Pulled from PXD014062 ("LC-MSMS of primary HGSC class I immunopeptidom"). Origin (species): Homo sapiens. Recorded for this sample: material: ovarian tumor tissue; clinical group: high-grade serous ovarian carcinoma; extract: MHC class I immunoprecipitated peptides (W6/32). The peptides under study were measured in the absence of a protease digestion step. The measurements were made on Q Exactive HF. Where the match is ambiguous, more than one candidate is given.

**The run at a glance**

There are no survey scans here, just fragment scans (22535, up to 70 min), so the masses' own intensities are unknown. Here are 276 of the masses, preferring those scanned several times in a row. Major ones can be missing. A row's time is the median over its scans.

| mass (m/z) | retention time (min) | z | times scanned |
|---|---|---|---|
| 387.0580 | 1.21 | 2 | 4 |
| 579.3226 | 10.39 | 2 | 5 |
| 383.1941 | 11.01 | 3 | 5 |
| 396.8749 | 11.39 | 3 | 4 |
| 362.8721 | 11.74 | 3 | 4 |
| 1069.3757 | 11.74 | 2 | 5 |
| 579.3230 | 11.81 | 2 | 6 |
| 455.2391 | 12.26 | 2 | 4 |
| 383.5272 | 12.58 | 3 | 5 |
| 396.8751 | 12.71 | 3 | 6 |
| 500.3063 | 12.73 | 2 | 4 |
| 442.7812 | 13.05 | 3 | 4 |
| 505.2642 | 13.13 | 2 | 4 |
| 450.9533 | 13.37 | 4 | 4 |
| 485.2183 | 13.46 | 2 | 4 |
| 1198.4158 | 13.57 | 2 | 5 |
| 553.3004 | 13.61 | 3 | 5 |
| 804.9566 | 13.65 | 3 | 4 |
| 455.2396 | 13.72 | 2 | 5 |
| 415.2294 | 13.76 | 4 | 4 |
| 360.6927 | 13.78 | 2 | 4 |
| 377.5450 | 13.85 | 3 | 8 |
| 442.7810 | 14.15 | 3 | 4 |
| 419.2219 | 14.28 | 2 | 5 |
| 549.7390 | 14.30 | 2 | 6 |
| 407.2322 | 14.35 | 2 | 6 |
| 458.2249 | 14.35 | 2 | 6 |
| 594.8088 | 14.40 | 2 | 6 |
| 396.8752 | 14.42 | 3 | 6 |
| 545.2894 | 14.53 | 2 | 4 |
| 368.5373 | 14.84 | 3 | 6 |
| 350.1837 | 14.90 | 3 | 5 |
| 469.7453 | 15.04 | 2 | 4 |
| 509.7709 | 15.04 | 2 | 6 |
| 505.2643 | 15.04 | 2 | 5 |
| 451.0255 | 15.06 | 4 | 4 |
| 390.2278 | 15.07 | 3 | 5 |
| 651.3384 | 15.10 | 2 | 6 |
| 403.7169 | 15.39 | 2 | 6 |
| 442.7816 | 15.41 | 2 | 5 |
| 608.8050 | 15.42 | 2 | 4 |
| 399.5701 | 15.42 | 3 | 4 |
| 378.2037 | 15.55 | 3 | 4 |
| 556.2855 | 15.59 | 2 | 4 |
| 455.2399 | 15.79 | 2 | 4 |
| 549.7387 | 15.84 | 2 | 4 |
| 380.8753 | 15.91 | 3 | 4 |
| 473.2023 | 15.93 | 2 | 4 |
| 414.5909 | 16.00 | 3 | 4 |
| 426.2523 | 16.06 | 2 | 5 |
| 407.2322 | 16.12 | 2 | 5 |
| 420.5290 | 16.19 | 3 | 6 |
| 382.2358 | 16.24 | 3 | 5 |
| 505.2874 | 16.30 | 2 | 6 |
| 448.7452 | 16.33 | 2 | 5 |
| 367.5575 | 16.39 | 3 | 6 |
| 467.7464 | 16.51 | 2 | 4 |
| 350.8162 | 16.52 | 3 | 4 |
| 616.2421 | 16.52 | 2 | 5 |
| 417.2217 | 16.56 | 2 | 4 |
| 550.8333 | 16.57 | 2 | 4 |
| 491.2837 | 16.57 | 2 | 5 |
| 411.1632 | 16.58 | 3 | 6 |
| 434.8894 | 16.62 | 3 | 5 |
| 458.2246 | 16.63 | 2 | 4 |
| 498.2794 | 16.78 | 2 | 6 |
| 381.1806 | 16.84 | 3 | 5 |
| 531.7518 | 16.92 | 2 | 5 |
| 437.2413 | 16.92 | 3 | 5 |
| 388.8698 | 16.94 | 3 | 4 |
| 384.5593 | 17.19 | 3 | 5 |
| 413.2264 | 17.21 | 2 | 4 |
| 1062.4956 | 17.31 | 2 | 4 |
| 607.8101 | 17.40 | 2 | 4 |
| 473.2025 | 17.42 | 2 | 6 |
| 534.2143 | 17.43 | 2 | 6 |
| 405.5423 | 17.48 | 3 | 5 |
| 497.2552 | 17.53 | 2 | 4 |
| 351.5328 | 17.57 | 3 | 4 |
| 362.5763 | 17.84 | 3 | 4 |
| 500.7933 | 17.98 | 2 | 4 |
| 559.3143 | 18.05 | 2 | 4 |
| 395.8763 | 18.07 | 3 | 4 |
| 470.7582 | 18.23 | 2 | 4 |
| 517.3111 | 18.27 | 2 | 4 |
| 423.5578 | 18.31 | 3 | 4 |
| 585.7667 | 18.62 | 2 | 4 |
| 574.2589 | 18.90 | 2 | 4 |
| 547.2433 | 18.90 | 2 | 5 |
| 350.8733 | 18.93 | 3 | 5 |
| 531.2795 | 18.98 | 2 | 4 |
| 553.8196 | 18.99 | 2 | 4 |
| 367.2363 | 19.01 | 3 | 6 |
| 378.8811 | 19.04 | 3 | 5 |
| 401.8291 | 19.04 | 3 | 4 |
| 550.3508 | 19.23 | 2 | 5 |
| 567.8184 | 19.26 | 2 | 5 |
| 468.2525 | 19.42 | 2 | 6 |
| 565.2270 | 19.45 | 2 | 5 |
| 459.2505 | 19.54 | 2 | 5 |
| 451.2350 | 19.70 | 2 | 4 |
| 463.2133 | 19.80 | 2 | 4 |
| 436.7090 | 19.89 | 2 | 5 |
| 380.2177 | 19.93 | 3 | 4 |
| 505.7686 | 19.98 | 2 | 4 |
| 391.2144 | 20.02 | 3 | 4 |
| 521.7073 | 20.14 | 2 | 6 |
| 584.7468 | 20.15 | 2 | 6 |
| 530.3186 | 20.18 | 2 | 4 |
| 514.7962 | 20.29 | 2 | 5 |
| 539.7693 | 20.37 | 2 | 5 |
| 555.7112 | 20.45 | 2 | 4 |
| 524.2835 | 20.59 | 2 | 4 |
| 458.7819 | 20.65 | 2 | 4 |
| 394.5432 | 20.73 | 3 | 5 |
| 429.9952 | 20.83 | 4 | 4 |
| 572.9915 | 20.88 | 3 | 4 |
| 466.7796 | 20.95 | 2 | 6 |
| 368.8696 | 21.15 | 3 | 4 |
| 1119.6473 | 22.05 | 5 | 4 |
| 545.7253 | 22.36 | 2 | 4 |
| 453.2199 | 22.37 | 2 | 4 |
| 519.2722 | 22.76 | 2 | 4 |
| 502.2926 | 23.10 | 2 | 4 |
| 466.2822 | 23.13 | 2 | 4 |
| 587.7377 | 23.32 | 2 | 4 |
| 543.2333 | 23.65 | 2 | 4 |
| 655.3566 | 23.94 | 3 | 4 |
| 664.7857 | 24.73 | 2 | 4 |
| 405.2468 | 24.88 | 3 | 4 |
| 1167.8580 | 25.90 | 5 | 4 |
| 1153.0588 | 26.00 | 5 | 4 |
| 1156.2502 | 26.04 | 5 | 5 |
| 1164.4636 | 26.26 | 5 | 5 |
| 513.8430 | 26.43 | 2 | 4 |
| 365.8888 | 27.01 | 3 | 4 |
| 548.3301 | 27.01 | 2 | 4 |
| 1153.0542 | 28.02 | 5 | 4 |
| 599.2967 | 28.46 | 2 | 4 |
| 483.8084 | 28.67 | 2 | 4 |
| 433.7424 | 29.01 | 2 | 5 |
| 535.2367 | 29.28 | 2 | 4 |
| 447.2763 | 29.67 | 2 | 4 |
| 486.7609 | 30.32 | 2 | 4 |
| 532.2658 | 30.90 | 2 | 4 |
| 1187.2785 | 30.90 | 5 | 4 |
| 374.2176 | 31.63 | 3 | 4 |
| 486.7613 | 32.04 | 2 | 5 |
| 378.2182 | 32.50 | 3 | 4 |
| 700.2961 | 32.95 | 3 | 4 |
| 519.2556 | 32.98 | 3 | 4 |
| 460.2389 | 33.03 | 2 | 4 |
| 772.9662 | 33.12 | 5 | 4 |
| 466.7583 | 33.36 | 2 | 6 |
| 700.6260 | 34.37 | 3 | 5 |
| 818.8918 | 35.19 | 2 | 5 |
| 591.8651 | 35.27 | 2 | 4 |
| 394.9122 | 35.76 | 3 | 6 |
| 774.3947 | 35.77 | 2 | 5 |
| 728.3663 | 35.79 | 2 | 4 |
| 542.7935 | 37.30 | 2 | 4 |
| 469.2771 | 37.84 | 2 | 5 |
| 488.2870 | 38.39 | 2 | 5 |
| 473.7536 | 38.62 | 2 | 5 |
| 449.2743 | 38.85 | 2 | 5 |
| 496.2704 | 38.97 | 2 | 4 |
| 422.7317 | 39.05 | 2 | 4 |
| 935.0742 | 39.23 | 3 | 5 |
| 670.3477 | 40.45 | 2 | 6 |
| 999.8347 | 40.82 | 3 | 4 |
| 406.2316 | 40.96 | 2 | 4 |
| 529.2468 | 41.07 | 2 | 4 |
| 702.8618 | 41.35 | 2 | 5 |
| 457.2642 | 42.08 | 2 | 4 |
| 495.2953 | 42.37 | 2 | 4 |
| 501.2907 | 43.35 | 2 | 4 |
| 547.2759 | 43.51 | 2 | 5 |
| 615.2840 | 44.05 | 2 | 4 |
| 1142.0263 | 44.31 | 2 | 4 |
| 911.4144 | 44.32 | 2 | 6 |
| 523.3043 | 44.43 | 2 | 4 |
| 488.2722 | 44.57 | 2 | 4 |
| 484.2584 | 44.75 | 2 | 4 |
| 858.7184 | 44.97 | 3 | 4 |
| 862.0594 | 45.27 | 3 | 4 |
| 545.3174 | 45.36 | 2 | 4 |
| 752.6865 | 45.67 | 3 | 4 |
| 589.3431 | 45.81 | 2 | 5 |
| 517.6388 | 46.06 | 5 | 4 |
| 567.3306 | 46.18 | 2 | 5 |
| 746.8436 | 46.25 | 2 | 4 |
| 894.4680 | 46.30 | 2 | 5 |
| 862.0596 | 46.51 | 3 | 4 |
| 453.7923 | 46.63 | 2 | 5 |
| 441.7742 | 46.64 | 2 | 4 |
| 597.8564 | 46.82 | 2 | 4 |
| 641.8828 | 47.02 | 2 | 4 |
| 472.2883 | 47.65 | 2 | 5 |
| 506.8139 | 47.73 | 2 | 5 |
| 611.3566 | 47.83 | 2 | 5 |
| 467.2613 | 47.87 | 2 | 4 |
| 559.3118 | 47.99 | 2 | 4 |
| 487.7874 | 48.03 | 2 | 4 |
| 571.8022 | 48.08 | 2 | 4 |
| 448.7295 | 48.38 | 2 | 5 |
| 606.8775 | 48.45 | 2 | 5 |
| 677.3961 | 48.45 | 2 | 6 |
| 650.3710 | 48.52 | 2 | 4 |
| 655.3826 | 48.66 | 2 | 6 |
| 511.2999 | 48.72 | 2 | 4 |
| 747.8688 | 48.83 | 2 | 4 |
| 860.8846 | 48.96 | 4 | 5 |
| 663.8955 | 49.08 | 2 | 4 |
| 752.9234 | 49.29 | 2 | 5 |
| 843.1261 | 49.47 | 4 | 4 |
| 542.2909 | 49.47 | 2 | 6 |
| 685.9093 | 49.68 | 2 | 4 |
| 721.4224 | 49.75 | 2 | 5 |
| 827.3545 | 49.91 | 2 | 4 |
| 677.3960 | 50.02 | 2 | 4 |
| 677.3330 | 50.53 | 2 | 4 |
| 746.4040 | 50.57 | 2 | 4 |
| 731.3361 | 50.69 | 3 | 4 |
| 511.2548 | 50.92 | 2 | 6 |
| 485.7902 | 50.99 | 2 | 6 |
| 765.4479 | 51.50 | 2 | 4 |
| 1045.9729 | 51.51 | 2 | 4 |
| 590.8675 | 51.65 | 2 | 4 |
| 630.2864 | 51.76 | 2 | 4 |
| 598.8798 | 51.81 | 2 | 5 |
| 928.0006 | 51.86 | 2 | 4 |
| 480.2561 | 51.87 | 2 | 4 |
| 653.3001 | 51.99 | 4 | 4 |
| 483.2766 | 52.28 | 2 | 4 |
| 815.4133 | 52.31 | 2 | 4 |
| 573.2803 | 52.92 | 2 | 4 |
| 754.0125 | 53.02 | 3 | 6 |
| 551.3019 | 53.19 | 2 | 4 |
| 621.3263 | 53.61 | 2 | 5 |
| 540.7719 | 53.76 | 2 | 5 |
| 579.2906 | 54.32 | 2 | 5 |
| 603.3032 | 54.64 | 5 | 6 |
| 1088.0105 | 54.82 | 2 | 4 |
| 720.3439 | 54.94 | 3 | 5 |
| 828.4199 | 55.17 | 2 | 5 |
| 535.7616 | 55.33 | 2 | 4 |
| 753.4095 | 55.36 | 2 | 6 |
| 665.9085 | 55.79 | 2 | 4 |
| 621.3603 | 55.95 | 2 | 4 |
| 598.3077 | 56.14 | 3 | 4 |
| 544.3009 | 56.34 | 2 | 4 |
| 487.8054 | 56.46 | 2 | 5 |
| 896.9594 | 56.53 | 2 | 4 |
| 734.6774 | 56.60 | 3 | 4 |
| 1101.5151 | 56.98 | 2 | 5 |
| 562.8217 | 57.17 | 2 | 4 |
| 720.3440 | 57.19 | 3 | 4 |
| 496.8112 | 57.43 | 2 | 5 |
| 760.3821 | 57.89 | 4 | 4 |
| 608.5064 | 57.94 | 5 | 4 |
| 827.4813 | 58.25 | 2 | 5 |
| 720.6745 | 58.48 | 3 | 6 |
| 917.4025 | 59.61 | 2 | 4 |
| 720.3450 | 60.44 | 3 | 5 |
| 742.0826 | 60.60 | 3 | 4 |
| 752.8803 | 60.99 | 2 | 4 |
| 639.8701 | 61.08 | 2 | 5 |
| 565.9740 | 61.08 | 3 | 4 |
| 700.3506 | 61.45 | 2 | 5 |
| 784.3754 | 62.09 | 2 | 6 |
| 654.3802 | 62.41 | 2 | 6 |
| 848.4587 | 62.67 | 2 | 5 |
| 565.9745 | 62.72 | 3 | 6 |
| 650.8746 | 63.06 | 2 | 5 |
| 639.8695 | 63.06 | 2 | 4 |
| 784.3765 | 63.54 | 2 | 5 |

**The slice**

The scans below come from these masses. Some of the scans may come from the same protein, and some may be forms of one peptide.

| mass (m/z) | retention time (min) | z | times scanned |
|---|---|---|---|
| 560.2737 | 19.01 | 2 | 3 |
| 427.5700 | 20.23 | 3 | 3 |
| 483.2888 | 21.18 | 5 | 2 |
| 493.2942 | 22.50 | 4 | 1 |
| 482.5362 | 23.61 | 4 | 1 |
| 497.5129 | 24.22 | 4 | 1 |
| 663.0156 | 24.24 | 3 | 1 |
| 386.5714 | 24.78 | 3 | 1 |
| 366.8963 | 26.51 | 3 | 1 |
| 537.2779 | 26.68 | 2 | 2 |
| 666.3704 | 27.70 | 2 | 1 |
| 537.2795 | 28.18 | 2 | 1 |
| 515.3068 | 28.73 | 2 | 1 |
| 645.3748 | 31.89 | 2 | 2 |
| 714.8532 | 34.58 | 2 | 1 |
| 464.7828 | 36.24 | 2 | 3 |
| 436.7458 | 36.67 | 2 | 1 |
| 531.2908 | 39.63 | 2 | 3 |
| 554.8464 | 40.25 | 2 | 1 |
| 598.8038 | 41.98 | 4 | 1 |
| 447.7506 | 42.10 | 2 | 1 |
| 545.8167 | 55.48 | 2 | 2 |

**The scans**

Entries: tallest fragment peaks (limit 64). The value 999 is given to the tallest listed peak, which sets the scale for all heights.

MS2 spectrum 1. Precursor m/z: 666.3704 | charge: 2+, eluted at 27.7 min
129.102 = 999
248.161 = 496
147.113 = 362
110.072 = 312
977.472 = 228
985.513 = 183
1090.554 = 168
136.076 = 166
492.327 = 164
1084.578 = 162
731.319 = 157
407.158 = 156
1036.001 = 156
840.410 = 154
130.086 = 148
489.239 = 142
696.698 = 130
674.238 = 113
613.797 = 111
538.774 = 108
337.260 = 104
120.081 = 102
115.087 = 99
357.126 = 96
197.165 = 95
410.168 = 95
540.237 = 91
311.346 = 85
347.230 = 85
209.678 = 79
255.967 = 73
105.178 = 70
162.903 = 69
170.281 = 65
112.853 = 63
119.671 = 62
Peptide candidates:
  KLLHSENYVTK: 0.99
Protein: Calcium-binding protein 39 (CAB39, Q9Y376)
Identified fragments:
y1 147.113
y2 248.161
y3 347.230
y7 840.410
y8 977.472
y8^2 489.239
y9 1090.554
b4 492.327
b8 985.513
b9 1084.578
y1-H2O 129.102
y1-NH3 130.086
b3-H2O 337.260
ENY internal 407.158
Imm-H 110.072
Imm-Y 136.076

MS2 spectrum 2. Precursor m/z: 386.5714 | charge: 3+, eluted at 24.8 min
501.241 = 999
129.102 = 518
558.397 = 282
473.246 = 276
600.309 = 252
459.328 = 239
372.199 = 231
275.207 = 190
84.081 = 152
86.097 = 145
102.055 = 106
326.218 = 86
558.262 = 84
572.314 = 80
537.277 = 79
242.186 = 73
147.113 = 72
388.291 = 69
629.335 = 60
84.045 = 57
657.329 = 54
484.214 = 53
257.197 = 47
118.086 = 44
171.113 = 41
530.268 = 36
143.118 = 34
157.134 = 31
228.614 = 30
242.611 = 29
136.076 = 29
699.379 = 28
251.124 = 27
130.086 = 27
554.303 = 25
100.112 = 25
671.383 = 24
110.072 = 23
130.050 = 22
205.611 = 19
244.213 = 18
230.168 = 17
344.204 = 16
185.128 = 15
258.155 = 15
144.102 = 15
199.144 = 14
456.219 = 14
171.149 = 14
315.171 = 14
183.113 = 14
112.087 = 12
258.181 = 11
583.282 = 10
Peptide candidates:
  RTNEVVAIKK: 0.99
Protein: Serine/threonine-protein kinase TAO1 (TAOK1, Q7L7X3)
Identified fragments:
y1 147.113
y2 275.207
y3 388.291
y4 459.328
y4^2 230.168
y5 558.397
b2 258.155
b3 372.199
b4 501.241
b4^2 251.124
b5 600.309
b6 699.379
y1-H2O 129.102
y1-NH3 130.086
y2-H2O 257.197
y2-NH3 258.181
b4-NH3 484.214
b4-NH3^2 242.611
b5-NH3 583.282
a3 344.204
a4 473.246
a5 572.314
a6 671.383
VA-CO internal 143.118
AI-CO internal 157.134
VA internal 171.113
VV-CO internal 171.149
AI internal 185.128
VV internal 199.144
IK internal 242.186
Imm-E-H2O 84.045
Imm-K-NH3 84.081
Imm-L/I 86.097
Imm-E 102.055
Imm-R-NH3 112.087

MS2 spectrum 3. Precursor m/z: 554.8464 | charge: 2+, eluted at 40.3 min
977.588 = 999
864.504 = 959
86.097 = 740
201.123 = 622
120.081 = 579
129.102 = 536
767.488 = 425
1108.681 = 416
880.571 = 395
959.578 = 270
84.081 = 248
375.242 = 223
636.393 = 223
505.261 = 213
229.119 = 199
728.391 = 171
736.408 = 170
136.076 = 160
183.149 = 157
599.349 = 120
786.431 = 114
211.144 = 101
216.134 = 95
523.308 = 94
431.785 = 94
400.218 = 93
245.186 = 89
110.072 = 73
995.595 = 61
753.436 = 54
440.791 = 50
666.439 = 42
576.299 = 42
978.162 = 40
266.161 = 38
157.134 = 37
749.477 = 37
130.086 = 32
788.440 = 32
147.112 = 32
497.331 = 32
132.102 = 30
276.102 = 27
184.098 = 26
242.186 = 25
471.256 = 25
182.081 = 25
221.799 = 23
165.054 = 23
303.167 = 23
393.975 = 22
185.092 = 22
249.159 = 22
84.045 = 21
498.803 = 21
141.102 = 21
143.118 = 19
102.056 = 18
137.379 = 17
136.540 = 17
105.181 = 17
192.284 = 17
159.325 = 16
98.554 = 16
Peptide candidates:
  DLLTRHKLL: 0.99
Protein: Calcium-binding protein 39 (CAB39, Q9Y376)
Identified fragments:
y1 132.102
y2 245.186
y5 666.439
y6 767.488
y7 880.571
y7^2 440.791
y8^2 497.331
b2 229.119
b5 599.349
b6 736.408
b7 864.504
b8 977.588
y6-H2O 749.477
y6-H2O^2 375.242
y7-H2O^2 431.785
b8-H2O 959.578
a2 201.123
prec 1108.681
KL internal 242.186
HK internal 266.161
TRHK internal 523.308
Imm-K-NH3 84.081
Imm-L/I 86.097
Imm-H 110.072

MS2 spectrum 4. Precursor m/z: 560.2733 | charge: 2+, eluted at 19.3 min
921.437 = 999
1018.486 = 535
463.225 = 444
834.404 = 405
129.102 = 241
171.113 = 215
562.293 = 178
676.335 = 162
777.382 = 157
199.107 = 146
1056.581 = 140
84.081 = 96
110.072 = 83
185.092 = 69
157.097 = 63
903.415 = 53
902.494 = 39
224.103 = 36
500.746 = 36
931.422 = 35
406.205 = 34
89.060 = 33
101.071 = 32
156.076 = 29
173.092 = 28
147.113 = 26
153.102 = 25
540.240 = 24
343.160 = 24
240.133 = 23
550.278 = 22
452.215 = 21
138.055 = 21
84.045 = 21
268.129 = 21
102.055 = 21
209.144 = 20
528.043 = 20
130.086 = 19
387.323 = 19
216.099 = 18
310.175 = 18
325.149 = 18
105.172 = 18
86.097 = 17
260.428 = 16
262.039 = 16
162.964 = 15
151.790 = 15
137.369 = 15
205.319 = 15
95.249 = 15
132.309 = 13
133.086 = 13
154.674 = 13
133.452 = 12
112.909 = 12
Peptide candidates:
  TPSGTNVGSSGR: 0.99
Protein: Protein transport protein Sec61 subunit beta (SEC61B, P60468)
Identified fragments:
y4 406.205
y5 463.225
y6 562.293
y7 676.335
y8 777.382
y9 834.404
y10 921.437
y11 1018.486
b2 199.107
b4 343.160
y10-H2O^2 452.215
y11-H2O^2 500.746
b3-H2O 268.129
b4-H2O 325.149
b6-H2O 540.240
a2 171.113
VG-CO internal 129.102
VG internal 157.097
PS internal 185.092
TN internal 216.099

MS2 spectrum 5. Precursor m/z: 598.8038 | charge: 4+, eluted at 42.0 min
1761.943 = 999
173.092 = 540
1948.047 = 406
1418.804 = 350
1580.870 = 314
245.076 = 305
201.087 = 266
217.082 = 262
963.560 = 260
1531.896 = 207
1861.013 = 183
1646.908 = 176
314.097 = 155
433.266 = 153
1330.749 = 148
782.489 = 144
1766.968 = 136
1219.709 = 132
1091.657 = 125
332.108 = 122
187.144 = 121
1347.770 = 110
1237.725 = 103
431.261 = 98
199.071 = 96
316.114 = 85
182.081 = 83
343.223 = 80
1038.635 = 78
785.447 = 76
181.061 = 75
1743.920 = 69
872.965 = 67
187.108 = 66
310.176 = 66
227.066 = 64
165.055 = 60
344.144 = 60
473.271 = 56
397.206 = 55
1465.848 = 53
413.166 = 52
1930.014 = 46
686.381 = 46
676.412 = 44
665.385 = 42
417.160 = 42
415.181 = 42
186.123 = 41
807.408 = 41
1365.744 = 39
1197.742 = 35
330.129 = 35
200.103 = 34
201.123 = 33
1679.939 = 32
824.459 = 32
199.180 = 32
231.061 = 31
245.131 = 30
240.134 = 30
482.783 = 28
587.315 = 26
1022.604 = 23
Peptide candidates:
  AEDESVDDLAQQKPRSILSKY: 0.99
Protein: U4/U6.U5 tri-snRNP-associated protein 1 (SART1, O43290)
Identified fragments:
y1 182.081
y2 310.176
y3 397.206
y8 963.560
y9 1091.657
y10 1219.709
y11 1347.770
y12 1418.804
y13 1531.896
y14 1646.908
y15 1761.943
y16 1861.013
y17 1948.047
b2 201.087
b3 316.114
y8-H2O^2 473.271
y11-NH3 1330.749
y11-H2O^2 665.385
y15-H2O 1743.920
y15-NH3^2 872.965
y17-H2O 1930.014
a2 173.092
SV internal 187.108
ES-H2O internal 199.071
AQ internal 200.103
SI internal 201.123
ES internal 217.082
ED-H2O internal 227.066
DD internal 231.061
ED internal 245.076
DES-H2O internal 314.097
VDD internal 330.129
DES internal 332.108
DDL internal 344.144
DDLA internal 415.181
SVDD internal 417.160

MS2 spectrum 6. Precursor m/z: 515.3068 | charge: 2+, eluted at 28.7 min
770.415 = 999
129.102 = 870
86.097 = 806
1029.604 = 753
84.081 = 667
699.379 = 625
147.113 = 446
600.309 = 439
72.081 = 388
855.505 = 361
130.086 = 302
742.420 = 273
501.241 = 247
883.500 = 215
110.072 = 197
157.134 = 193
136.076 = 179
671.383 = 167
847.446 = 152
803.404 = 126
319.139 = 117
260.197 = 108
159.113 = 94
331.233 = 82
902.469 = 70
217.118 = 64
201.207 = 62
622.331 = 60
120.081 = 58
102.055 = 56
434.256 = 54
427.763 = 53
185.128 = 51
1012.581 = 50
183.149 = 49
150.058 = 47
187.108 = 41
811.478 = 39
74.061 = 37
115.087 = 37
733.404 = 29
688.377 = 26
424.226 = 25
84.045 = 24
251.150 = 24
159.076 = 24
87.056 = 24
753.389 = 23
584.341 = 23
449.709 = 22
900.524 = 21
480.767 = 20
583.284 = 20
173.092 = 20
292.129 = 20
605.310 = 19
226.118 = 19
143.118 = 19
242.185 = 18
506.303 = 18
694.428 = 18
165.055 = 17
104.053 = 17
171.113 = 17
Compared with scan 2, the neutral mass is about 128.09 Da lighter. Recurring here: scan 2's b4, b5, b6 and y1. Shifted by that mass: that scan's y3 to 260.197 (y2 here), y4 to 331.233 (y3 here).
Peptide candidates:
  RTNEVVAIK: 0.95
Protein: Serine/threonine-protein kinase TAO1 (TAOK1, Q7L7X3)
Identified fragments:
y1 147.113
y2 260.197
y3 331.233
b4 501.241
b5 600.309
b6 699.379
b7 770.415
b8 883.500
y1-H2O 129.102
y1-NH3 130.086
y2-H2O 242.185
b5-NH3 583.284
b7-NH3 753.389
a6 671.383
a7 742.420
a8 855.505
prec-H2O^2 506.303
prec 1029.604
VA-CO internal 143.118
AI-CO internal 157.134
VA internal 171.113
AI internal 185.128
Imm-V 72.081
Imm-T 74.061
Imm-E-H2O 84.045
Imm-K-NH3 84.081
Imm-L/I 86.097
Imm-N 87.056
Imm-E 102.055

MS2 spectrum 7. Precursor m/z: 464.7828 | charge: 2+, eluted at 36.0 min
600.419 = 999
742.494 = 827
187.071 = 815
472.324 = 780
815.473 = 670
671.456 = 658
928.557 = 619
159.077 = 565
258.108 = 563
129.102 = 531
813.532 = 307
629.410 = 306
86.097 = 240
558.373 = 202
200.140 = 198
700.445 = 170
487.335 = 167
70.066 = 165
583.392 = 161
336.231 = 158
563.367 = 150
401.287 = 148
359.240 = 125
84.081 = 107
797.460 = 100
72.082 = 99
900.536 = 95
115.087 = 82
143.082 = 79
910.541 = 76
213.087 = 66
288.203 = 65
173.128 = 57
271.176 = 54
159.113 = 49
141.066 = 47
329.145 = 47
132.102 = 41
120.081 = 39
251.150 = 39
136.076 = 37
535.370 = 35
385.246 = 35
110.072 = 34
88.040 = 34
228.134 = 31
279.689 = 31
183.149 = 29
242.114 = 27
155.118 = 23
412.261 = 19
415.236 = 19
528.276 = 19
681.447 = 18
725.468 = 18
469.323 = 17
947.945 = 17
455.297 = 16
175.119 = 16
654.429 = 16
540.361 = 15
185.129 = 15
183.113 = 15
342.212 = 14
Peptide candidates:
  DAAAKALRI: 0.99
Protein: Double-stranded RNA-binding protein Staufen homolog 1 (STAU1, O95793)
Identified fragments:
y1 132.102
y2 288.203
y3 401.287
y4 472.324
y5 600.419
y6 671.456
y6^2 336.231
y7 742.494
y8 813.532
b2 187.071
b3 258.108
b4 329.145
b6 528.276
b8 797.460
y2-NH3 271.176
y4-NH3 455.297
y5-NH3 583.392
y6-NH3 654.429
y7-NH3 725.468
a1 88.040
a2 159.077
prec 928.557
AA-CO internal 115.087
AA internal 143.082
AL internal 185.129
AK internal 200.140
AAAK internal 342.212
KALR internal 469.323
Imm-K-NH3 84.081
Imm-L/I 86.097

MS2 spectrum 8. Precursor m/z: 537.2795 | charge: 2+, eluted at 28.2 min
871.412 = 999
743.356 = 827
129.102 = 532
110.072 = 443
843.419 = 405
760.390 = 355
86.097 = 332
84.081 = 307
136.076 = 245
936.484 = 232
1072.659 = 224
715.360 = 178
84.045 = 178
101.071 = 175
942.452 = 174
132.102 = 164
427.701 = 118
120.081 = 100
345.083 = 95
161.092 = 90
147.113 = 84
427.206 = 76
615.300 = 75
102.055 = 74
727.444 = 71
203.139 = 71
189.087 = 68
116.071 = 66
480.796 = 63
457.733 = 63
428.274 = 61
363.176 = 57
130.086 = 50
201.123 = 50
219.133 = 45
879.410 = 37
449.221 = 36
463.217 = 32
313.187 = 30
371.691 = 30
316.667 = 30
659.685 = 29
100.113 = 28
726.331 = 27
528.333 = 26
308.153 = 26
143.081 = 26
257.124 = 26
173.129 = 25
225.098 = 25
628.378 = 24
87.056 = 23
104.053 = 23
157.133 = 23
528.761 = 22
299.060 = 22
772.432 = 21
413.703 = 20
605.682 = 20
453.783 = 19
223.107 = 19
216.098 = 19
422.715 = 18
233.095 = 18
Peptide candidates:
  HSRAYQQAL: 0.99
Protein: Perilipin-2 (PLIN2, Q99541)
Identified fragments:
y1 132.102
y2 203.139
y8 936.484
b2 225.098
b5 615.300
b5^2 308.153
b6 743.356
b7 871.412
b8 942.452
y3-H2O 313.187
b6-NH3 726.331
b6-H2O^2 363.176
b7-H2O^2 427.206
b7-NH3^2 427.701
b8-NH3^2 463.217
a6 715.360
a7 843.419
prec-NH3^2 528.761
QQ internal 257.124
Imm-Q-NH3 84.045
Imm-L/I 86.097
Imm-Q 101.071
Imm-H 110.072
Imm-Y 136.076

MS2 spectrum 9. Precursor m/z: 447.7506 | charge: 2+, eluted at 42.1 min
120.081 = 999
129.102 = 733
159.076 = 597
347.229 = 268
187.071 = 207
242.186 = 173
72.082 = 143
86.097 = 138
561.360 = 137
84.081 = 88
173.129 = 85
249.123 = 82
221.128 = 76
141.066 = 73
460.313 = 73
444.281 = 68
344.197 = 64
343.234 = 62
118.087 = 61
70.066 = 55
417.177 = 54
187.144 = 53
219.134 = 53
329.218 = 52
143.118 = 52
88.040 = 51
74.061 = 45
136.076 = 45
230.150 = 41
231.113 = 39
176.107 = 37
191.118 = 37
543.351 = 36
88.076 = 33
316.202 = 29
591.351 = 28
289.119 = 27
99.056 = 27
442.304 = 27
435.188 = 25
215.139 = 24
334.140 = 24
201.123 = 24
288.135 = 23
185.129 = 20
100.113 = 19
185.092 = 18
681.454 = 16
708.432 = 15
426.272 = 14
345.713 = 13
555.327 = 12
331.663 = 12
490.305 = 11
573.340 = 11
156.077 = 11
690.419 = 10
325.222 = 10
Peptide candidates:
  DAFTIKTV: 0.95
Protein: Interferon-induced helicase C domain-containing protein 1 (IFIH1, Q9BYX4)
Identified fragments:
y1 118.087
y2 219.134
y3 347.229
y4 460.313
y5 561.360
y6 708.432
b2 187.071
b3 334.140
b4 435.188
y2-H2O 201.123
y3-H2O 329.218
y4-H2O 442.304
y5-H2O 543.351
y6-H2O 690.419
y6-H2O^2 345.713
b4-H2O 417.177
a1 88.040
a2 159.076
TI-CO internal 187.144
TI internal 215.139
FT-CO internal 221.128
KT internal 230.150
FT-H2O internal 231.113
IK internal 242.186
FT internal 249.123
TIK-H2O internal 325.222
TIK internal 343.234
TIKT internal 444.281
FTIK internal 490.305
Imm-V 72.082
Imm-T 74.061
Imm-K-NH3 84.081
Imm-L/I 86.097
Imm-F 120.081

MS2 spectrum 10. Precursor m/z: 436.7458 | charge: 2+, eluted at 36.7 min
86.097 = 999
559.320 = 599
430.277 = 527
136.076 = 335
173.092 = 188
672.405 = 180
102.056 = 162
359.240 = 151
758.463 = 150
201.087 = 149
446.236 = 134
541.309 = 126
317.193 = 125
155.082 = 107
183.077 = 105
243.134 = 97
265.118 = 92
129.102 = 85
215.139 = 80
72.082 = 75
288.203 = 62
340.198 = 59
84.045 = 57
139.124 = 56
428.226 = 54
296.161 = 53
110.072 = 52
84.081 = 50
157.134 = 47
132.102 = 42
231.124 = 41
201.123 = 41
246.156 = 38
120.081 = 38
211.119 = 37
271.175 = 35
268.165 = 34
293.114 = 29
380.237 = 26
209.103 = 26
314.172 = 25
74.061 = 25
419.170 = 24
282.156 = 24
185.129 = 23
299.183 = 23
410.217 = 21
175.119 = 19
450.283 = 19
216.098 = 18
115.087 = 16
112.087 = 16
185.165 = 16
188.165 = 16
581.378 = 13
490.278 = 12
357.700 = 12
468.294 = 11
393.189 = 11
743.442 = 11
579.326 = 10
Peptide candidates:
  EALEAARI: 0.98
Protein: Large ribosomal subunit protein uL16 (RPL10, P27635) (or a close relative)
Identified fragments:
y1 132.102
y2 288.203
y3 359.240
y4 430.277
y5 559.320
y6 672.405
y7 743.442
b2 201.087
b3 314.172
y2-NH3 271.175
y5-H2O 541.309
b2-H2O 183.077
b3-H2O 296.161
a1 102.056
a2 173.092
AL-CO internal 157.134
AL internal 185.129
LE-CO internal 215.139
LE internal 243.134
AAR internal 299.183
EAAR internal 428.226
Imm-E-H2O 84.045
Imm-L/I 86.097
Imm-R-NH3 112.087

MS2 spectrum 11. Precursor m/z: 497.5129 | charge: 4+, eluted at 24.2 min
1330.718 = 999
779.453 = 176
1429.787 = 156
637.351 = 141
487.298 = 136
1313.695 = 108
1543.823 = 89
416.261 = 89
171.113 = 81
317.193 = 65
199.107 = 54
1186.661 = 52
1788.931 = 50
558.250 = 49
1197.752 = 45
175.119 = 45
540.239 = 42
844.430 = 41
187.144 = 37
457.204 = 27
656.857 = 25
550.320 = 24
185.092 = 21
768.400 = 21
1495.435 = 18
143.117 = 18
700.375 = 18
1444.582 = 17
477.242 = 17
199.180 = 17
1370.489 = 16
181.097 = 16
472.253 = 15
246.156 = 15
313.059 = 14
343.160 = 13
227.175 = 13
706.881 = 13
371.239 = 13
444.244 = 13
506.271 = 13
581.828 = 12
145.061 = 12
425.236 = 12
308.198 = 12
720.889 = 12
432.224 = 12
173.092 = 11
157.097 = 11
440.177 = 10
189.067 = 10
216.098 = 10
Compared with scan 4, this peptide measures about 867.49 Da heavier. Shared peaks include that scan's b2 and b4. Moved by the same mass: scan 4's y5 to 1330.718 (y14 here), y6 to 1429.787 (y15 here), y7 to 1543.823 (y16 here), y10 to 1788.931 (y19 here).
Peptide candidates:
  TPSGTNVGSSGRSPSKAVAAR: 0.99
Protein: Protein transport protein Sec61 subunit beta (SEC61B, P60468)
Identified fragments:
y1 175.119
y2 246.156
y3 317.193
y4 416.261
y5 487.298
y6^2 308.198
y11^2 550.320
y12 1186.661
y13^2 637.351
y13^3 425.236
y14 1330.718
y14^3 444.244
y15 1429.787
y16 1543.823
y19 1788.931
y20^4 472.253
b2 199.107
b4 343.160
b6 558.250
y14-NH3 1313.695
y14-H2O^2 656.857
y15-NH3^2 706.881
b2-H2O 181.097
b6-H2O 540.239
a2 171.113
SG internal 145.061
VG internal 157.097
PS internal 185.092
TN internal 216.098
PSGTN internal 457.204

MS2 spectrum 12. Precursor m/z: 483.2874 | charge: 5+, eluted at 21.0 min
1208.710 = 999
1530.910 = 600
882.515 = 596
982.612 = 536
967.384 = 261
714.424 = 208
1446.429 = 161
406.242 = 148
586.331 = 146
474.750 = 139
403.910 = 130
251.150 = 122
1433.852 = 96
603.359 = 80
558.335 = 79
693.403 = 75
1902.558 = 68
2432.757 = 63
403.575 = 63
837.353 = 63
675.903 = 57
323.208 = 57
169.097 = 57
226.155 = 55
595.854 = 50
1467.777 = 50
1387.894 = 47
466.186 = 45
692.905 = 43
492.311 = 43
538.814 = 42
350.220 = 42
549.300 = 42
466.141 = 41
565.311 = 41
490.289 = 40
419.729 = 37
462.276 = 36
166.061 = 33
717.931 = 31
Peptide candidates:
  SARLSAKPAPPKPEPRPKKASAK: 0.90
Protein: High mobility group nucleosome-binding domain-containing protein 4 (HMGN4, O00479)
Identified fragments:
y9 982.612
y11 1208.710
y11^3 403.575
y13 1433.852
y14 1530.910
b6 586.331
b7 714.424
b8^2 406.242
b9 882.515
b10^2 490.289
b11^2 538.814
y11-H2O^2 595.854
a6 558.335
PA internal 169.097
KP internal 226.155
PPK internal 323.208
PPKPE internal 549.300

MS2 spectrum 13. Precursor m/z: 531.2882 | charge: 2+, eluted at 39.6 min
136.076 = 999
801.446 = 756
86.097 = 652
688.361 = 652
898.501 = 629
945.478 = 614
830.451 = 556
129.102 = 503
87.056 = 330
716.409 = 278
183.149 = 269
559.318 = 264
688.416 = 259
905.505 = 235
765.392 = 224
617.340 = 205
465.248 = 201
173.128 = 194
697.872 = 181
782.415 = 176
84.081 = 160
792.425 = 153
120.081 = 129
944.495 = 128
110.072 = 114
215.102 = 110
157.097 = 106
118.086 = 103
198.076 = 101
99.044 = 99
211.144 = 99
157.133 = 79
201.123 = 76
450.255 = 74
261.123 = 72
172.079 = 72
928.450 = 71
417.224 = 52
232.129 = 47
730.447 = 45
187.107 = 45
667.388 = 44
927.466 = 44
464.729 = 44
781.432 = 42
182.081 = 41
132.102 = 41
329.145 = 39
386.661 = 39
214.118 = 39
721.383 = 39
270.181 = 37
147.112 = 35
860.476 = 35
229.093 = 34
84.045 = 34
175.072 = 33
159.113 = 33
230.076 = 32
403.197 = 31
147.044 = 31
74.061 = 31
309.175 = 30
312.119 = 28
Peptide candidates:
  YPRISVNNV: 0.99
Protein: Cathepsin D (CTSD, P07339)
Identified fragments:
y1 118.086
y2 232.129
b2 261.123
b3 417.224
b5 617.340
b5^2 309.175
b6 716.409
b7 830.451
b8 944.495
y2-H2O 214.118
y2-NH3 215.102
y3-NH3 329.145
b8-NH3 927.466
a6 688.416
SV-CO internal 159.113
IS-CO internal 173.128
SV internal 187.107
IS internal 201.123
NN internal 229.093
PRISVN internal 667.388
Imm-L/I 86.097
Imm-N 87.056
Imm-Y 136.076

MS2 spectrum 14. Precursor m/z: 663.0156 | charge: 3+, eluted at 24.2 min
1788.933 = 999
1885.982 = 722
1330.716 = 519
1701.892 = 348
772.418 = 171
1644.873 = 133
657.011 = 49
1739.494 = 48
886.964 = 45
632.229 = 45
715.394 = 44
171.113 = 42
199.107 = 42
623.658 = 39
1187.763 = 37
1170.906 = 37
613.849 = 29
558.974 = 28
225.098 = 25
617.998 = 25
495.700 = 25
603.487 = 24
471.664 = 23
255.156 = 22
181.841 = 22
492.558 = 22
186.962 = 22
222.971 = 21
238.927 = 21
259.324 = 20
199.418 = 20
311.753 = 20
The same neutral mass as scan 11, at another charge and at about the same time. Recurring here: that scan's b2, y14 and y19.
Peptide candidates:
  TPSGTNVGSSGRSPSKAVAAR: 0.90
Protein: Protein transport protein Sec61 subunit beta (SEC61B, P60468)
Identified fragments:
y14 1330.716
y15^2 715.394
y16^2 772.418
y17 1644.873
y18 1701.892
y19 1788.933
y20 1885.982
b2 199.107
a2 171.113
prec-H2O^3 657.011

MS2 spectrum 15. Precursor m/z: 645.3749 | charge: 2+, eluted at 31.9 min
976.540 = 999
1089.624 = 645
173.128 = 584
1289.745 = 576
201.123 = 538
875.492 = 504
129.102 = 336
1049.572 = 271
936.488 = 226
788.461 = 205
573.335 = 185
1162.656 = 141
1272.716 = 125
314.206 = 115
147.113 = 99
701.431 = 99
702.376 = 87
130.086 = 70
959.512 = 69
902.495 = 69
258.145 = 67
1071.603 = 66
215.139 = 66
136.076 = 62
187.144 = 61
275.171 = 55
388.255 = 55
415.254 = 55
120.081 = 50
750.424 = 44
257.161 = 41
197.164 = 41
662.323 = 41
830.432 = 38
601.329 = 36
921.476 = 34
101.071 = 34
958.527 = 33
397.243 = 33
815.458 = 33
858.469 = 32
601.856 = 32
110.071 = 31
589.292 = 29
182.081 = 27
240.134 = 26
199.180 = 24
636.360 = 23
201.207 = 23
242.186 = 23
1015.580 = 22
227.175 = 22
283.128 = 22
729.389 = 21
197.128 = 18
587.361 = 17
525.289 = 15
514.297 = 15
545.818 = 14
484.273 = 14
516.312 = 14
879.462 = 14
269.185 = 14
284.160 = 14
Peptide candidates:
  SLLTSSKGQLQK: 0.99
Protein: Perilipin-2 (PLIN2, Q99541)
Identified fragments:
y1 147.113
y2 275.171
y3 388.255
y4 516.312
y5 573.335
y6 701.431
y7 788.461
y8 875.492
y9 976.540
y10 1089.624
y11^2 601.856
b2 201.123
b3 314.206
b4 415.254
b9 902.495
b10 1015.580
y1-H2O 129.102
y1-NH3 130.086
y2-H2O 257.161
y2-NH3 258.145
y8-NH3 858.469
y9-H2O 958.527
y9-NH3 959.512
b4-H2O 397.243
b5-H2O 484.273
a2 173.128
prec 1289.745
LT-CO internal 187.144
LT-H2O internal 197.128
LL-CO internal 199.180
LT internal 215.139
LL internal 227.175
Imm-Q 101.071

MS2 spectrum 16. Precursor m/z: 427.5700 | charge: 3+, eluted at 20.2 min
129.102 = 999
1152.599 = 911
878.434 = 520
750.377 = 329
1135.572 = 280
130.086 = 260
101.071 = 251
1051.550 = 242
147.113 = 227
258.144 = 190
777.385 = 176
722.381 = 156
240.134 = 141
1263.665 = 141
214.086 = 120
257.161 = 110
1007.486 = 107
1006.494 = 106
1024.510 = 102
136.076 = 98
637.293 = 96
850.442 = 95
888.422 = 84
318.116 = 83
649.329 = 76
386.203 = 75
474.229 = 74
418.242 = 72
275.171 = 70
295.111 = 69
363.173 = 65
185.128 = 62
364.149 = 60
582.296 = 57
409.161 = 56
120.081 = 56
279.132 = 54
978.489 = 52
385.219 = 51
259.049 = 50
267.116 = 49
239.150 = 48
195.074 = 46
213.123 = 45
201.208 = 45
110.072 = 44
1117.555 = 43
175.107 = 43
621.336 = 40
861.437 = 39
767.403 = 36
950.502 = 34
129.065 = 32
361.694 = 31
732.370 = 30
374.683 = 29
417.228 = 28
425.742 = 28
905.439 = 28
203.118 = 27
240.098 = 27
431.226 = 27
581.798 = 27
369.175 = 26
Peptide candidates:
  KTTDRYIQQK: 0.99
Protein: Metastasis-associated protein MTA2 (MTA2, O94776)
Identified fragments:
y1 147.113
y2 275.171
y6^2 418.242
y7 950.502
y8 1051.550
y9 1152.599
y1-H2O 129.102
y1-NH3 130.086
y2-H2O 257.161
y2-NH3 258.144
y3-H2O 385.219
y3-NH3 386.203
y9-NH3 1135.572
b2-NH3 213.123
b6-NH3^2 374.683
b7-NH3 861.437
b7-NH3^2 431.226
b9-NH3 1117.555
TTDR internal 474.229
Imm-Q 101.071
Imm-Y 136.076

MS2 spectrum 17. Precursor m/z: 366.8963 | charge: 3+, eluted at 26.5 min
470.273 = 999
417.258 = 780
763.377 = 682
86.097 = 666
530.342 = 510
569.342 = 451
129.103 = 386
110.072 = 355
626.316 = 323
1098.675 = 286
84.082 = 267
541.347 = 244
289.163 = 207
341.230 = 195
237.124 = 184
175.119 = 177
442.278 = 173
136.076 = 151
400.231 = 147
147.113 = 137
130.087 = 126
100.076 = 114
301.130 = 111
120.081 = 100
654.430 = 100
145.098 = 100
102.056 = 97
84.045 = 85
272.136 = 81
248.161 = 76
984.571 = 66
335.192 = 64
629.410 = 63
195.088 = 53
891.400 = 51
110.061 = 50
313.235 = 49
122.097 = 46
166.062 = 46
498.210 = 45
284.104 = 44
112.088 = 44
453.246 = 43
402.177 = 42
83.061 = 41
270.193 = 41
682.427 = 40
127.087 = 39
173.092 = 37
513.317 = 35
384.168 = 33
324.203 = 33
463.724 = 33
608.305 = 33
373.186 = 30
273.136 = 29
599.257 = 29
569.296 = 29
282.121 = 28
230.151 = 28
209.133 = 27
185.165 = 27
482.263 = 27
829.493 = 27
Peptide candidates:
  RLAEVIKNR: 0.99
Protein: Ubiquitin carboxyl-terminal hydrolase 19 (USP19, O94966)
Identified fragments:
y1 175.119
y2 289.163
y3 417.258
y3^2 209.133
y4 530.342
y5 629.410
y7 829.493
b2 270.193
b3 341.230
b4 470.273
b5 569.342
b6 682.427
y2-NH3 272.136
y3-NH3 400.231
y4-NH3 513.317
b2-NH3^2 127.087
b3-NH3 324.203
b4-NH3 453.246
a3 313.235
a4 442.278
a5 541.347
a6 654.430
prec 1098.675
Imm-E-H2O 84.045
Imm-K-NH3 84.082
Imm-L/I 86.097
Imm-E 102.056
Imm-R-NH3 112.088
Likely also present: ATYHGSFSTK/3 at m/z 366.85, with y1 147.113, b2 173.092, y2 248.161, y3 335.192, y4 482.263, y5 569.296, y6 626.316, y7 763.377

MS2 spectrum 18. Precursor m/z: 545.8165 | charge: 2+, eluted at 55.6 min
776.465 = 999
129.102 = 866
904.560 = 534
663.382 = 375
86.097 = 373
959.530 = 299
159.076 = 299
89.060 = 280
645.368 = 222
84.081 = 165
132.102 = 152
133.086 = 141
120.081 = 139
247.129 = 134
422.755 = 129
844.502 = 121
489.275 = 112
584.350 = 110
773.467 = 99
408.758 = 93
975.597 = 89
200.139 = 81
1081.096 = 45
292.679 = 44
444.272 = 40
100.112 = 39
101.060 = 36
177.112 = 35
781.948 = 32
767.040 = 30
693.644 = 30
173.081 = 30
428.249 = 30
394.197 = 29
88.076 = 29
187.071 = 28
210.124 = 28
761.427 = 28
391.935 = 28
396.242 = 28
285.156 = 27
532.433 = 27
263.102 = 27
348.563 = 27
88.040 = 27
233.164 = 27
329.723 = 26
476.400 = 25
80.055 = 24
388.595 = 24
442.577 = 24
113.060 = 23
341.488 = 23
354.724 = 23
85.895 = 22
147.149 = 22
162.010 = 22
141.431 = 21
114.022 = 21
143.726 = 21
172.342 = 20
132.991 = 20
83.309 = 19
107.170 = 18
Peptide candidates:
  DAKIRIFDL: 0.99
Protein: Large ribosomal subunit protein uL16 (RPL10, P27635) (or a close relative)
Identified fragments:
y1 132.102
y2 247.129
y3 394.197
y5 663.382
y6 776.465
y7 904.560
y8 975.597
b2 187.071
b4 428.249
b5 584.350
b5^2 292.679
b7 844.502
b7^2 422.755
b8 959.530
y4-H2O 489.275
y5-H2O 645.368
y7-NH3^2 444.272
a1 88.040
a2 159.076
AK internal 200.139
FD internal 263.102
Imm-K-NH3 84.081
Imm-L/I 86.097
Imm-F 120.081

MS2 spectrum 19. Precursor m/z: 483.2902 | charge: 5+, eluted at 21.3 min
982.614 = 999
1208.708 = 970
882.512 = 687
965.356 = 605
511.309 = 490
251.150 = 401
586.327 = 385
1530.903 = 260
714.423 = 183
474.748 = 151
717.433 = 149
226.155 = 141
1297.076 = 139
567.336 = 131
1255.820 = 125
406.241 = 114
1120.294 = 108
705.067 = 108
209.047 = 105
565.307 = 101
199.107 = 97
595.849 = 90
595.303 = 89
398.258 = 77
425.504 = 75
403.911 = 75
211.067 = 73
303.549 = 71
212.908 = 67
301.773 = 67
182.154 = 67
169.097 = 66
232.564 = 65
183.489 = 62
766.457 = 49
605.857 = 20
The same precursor as scan 12 and at about the same time. The peaks in common include that scan's b6, b7, b8^2, b9, y9, y11 and y14.
Peptide candidates:
  SARLSAKPAPPKPEPRPKKASAK: 0.90
Protein: High mobility group nucleosome-binding domain-containing protein 4 (HMGN4, O00479)
Identified fragments:
y9 982.614
y11 1208.708
y13^2 717.433
y14 1530.903
b6 586.327
b7 714.423
b8^2 406.241
b9 882.512
y11-H2O^2 595.849
PA internal 169.097
KP internal 226.155

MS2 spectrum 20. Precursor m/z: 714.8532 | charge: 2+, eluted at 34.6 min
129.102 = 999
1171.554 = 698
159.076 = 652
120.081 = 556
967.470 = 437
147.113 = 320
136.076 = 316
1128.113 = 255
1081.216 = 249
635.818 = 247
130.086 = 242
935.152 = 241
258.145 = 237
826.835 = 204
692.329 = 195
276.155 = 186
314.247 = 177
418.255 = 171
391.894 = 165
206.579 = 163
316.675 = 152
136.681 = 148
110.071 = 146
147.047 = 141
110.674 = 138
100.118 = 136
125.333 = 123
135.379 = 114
Peptide candidates:
  SAVGFDYKGEVEK: 0.90
Protein: Hematopoietic lineage cell-specific protein (HCLS1, P14317)
Identified fragments:
y1 147.113
y2 276.155
y8 967.470
y10 1171.554
y11^2 635.818
b2 159.076
b3 258.145
y1-H2O 129.102
y1-NH3 130.086
Imm-F 120.081
Imm-Y 136.076

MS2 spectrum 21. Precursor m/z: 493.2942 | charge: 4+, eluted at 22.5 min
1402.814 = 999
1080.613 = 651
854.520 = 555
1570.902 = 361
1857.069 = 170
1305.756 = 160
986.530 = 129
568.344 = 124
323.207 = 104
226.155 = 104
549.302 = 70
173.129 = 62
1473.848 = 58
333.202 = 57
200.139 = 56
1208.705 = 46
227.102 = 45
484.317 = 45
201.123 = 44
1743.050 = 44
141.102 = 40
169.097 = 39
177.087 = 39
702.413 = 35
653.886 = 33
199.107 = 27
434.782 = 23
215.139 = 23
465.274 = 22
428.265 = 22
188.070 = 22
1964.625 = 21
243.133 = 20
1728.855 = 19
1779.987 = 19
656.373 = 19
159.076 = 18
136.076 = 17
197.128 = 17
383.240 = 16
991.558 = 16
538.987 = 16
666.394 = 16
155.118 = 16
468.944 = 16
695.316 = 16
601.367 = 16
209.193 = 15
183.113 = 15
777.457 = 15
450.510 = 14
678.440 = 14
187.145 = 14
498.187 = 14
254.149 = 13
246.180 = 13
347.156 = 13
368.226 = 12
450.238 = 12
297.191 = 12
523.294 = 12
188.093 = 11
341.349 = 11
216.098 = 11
Peptide candidates:
  LSAKPAPPKPEPRPKKASA: 0.99
Protein: High mobility group nucleosome-binding domain-containing protein 4 (HMGN4, O00479)
Identified fragments:
y2 177.087
y6 601.367
y8 854.520
y10 1080.613
y11 1208.705
y12 1305.756
y13 1402.814
y14 1473.848
y15 1570.902
y18 1857.069
b2 201.123
b6 568.344
b7^2 333.202
y2-H2O 159.076
b2-H2O 183.113
b3-H2O 254.149
a2 173.129
PA-CO internal 141.102
PA internal 169.097
PE-CO internal 199.107
AK internal 200.139
KP internal 226.155
PE internal 227.102
AKP internal 297.191
PPK internal 323.207
AKPA internal 368.226
PPKPE internal 549.302
PRPKKA internal 678.440

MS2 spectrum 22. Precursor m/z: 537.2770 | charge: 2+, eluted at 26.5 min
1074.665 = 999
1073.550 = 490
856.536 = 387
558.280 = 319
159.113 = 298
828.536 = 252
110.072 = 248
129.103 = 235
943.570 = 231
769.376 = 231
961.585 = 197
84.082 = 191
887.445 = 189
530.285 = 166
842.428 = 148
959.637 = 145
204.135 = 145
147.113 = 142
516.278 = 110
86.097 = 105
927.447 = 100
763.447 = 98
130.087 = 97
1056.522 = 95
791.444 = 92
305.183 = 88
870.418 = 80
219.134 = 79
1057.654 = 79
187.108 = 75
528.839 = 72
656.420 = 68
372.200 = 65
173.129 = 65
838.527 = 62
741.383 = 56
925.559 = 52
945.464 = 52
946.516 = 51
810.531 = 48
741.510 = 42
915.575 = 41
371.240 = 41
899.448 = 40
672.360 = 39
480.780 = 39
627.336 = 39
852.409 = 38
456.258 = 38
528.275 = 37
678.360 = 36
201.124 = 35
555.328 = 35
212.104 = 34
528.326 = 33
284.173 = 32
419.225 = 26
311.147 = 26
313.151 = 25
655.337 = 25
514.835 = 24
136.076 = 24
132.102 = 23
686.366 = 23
Peptide candidates:
  RTNWPNTGK: 0.99
Protein: RAD50-interacting protein 1 (RINT1, Q6NUQ1)
Identified fragments:
y1 147.113
y2 204.135
y3 305.183
y4 419.225
y5 516.278
b3 372.200
b4 558.280
b5 655.337
b6 769.376
b7 870.418
b8 927.447
y1-H2O 129.103
y1-NH3 130.087
y2-NH3 187.108
b7-H2O 852.409
a4 530.285
a5 627.336
a6 741.383
a7 842.428
a8 899.448
prec-H2O^2 528.275
prec 1073.550
PNT internal 313.151
Imm-K-NH3 84.082
Likely also present: DRKKKSISL/2 at m/z 537.84, with y1 132.102, y2 219.134, b4 528.326, b5 656.420, b7 856.536, b8 943.570, y8 959.637

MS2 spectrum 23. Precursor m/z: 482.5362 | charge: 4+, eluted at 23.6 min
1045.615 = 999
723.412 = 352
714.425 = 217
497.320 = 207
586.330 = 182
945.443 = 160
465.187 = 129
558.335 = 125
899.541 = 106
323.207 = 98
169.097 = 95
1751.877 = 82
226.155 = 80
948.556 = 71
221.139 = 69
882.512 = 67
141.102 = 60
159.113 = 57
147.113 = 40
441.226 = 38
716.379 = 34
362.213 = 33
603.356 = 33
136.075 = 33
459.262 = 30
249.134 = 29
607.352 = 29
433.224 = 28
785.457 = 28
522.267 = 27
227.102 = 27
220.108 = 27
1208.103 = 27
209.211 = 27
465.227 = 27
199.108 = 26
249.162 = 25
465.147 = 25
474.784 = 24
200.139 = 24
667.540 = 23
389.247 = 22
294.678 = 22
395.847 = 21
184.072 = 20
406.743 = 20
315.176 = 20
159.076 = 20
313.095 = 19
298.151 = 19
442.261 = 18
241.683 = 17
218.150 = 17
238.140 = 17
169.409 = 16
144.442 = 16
Relative to scan 12, the neutral mass is about 485.28 Da lighter. Shared peaks include scan 12's b6, b7 and b9. Shifted by that mass: that scan's y9 to 497.320 (y4 here), y11 to 723.412 (y6 here), y13 to 948.556 (y8 here), y14 to 1045.615 (y9 here).
Peptide candidates:
  SARLSAKPAPPKPEPRPK: 0.98
Protein: High mobility group nucleosome-binding domain-containing protein 4 (HMGN4, O00479)
Identified fragments:
y1 147.113
y4 497.320
y4^2 249.162
y6 723.412
y6^2 362.213
y8 948.556
y8^2 474.784
y9 1045.615
y11^2 607.352
b2 159.076
b3 315.176
b6 586.330
b7 714.425
b9 882.512
y2-H2O 226.155
b3-NH3 298.151
a6 558.335
PA-CO internal 141.102
PA internal 169.097
PE-CO internal 199.108
AK internal 200.139
PE internal 227.102
PPK internal 323.207

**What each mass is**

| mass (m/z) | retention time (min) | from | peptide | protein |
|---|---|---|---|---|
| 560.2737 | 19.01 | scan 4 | TPSGTNVGSSGR | SEC61B |
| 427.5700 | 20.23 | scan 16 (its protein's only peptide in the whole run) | KTTDRYIQQK | MTA2 (rests on one peptide) |
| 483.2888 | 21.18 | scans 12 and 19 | SARLSAKPAPPKPEPRPKKASAK | HMGN4 |
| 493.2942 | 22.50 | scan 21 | LSAKPAPPKPEPRPKKASA | HMGN4 |
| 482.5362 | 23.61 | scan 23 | SARLSAKPAPPKPEPRPK | HMGN4 |
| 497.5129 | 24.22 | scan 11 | TPSGTNVGSSGRSPSKAVAAR | SEC61B |
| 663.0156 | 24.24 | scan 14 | TPSGTNVGSSGRSPSKAVAAR | SEC61B |
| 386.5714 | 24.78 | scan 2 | RTNEVVAIKK | TAOK1 |
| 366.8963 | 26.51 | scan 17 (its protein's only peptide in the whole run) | RLAEVIKNR | USP19 (rests on one peptide) |
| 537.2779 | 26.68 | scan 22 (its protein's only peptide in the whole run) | RTNWPNTGK | RINT1 (rests on one peptide) |
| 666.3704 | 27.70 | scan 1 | KLLHSENYVTK | CAB39 |
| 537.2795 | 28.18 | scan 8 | HSRAYQQAL | PLIN2 |
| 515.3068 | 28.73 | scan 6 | RTNEVVAIK | TAOK1 |
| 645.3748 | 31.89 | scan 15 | SLLTSSKGQLQK | PLIN2 |
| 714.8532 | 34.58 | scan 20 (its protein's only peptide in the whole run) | SAVGFDYKGEVEK | HCLS1 (rests on one peptide) |
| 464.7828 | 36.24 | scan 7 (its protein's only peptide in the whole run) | DAAAKALRI | STAU1 (rests on one peptide) |
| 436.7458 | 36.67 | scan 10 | EALEAARI | RPL10 (or a close relative) |
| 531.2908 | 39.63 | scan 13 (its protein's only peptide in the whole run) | YPRISVNNV | CTSD (rests on one peptide) |
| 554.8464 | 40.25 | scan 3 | DLLTRHKLL | CAB39 |
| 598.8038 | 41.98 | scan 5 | AEDESVDDLAQQKPRSILSKY | SART1 |
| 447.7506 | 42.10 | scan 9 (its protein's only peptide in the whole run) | DAFTIKTV | IFIH1 (rests on one peptide) |
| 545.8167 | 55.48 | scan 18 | DAKIRIFDL | RPL10 (or a close relative) |

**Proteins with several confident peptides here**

- Scans 1 and 3: 2 peptides of Calcium-binding protein 39 (CAB39, Q9Y376). These scans cover residues 190-198 and 216-226 of its 341 residues.
- Scans 2 and 6: 2 peptides of Serine/threonine-protein kinase TAO1 (TAOK1, Q7L7X3). These scans cover residues 49-58 of its 1001 residues.
- Scans 4, 11 and 14: 2 peptides of Protein transport protein Sec61 subunit beta (SEC61B, P60468). These scans cover residues 5-25 of its 96 residues.
- Scans 8 and 15: 2 peptides of Perilipin-2 (PLIN2, Q99541). These scans cover residues 228-236 and 369-380 of its 437 residues.
- Scans 10 and 18: 2 peptides of Large ribosomal subunit protein uL16 (RPL10, P27635). These scans cover residues 28-36 and 63-70 of its 214 residues. Each could also come from a close relative.
- Scans 12, 19, 21 and 23: 3 peptides of High mobility group nucleosome-binding domain-containing protein 4 (HMGN4, O00479). These scans cover residues 25-47 of its 90 residues.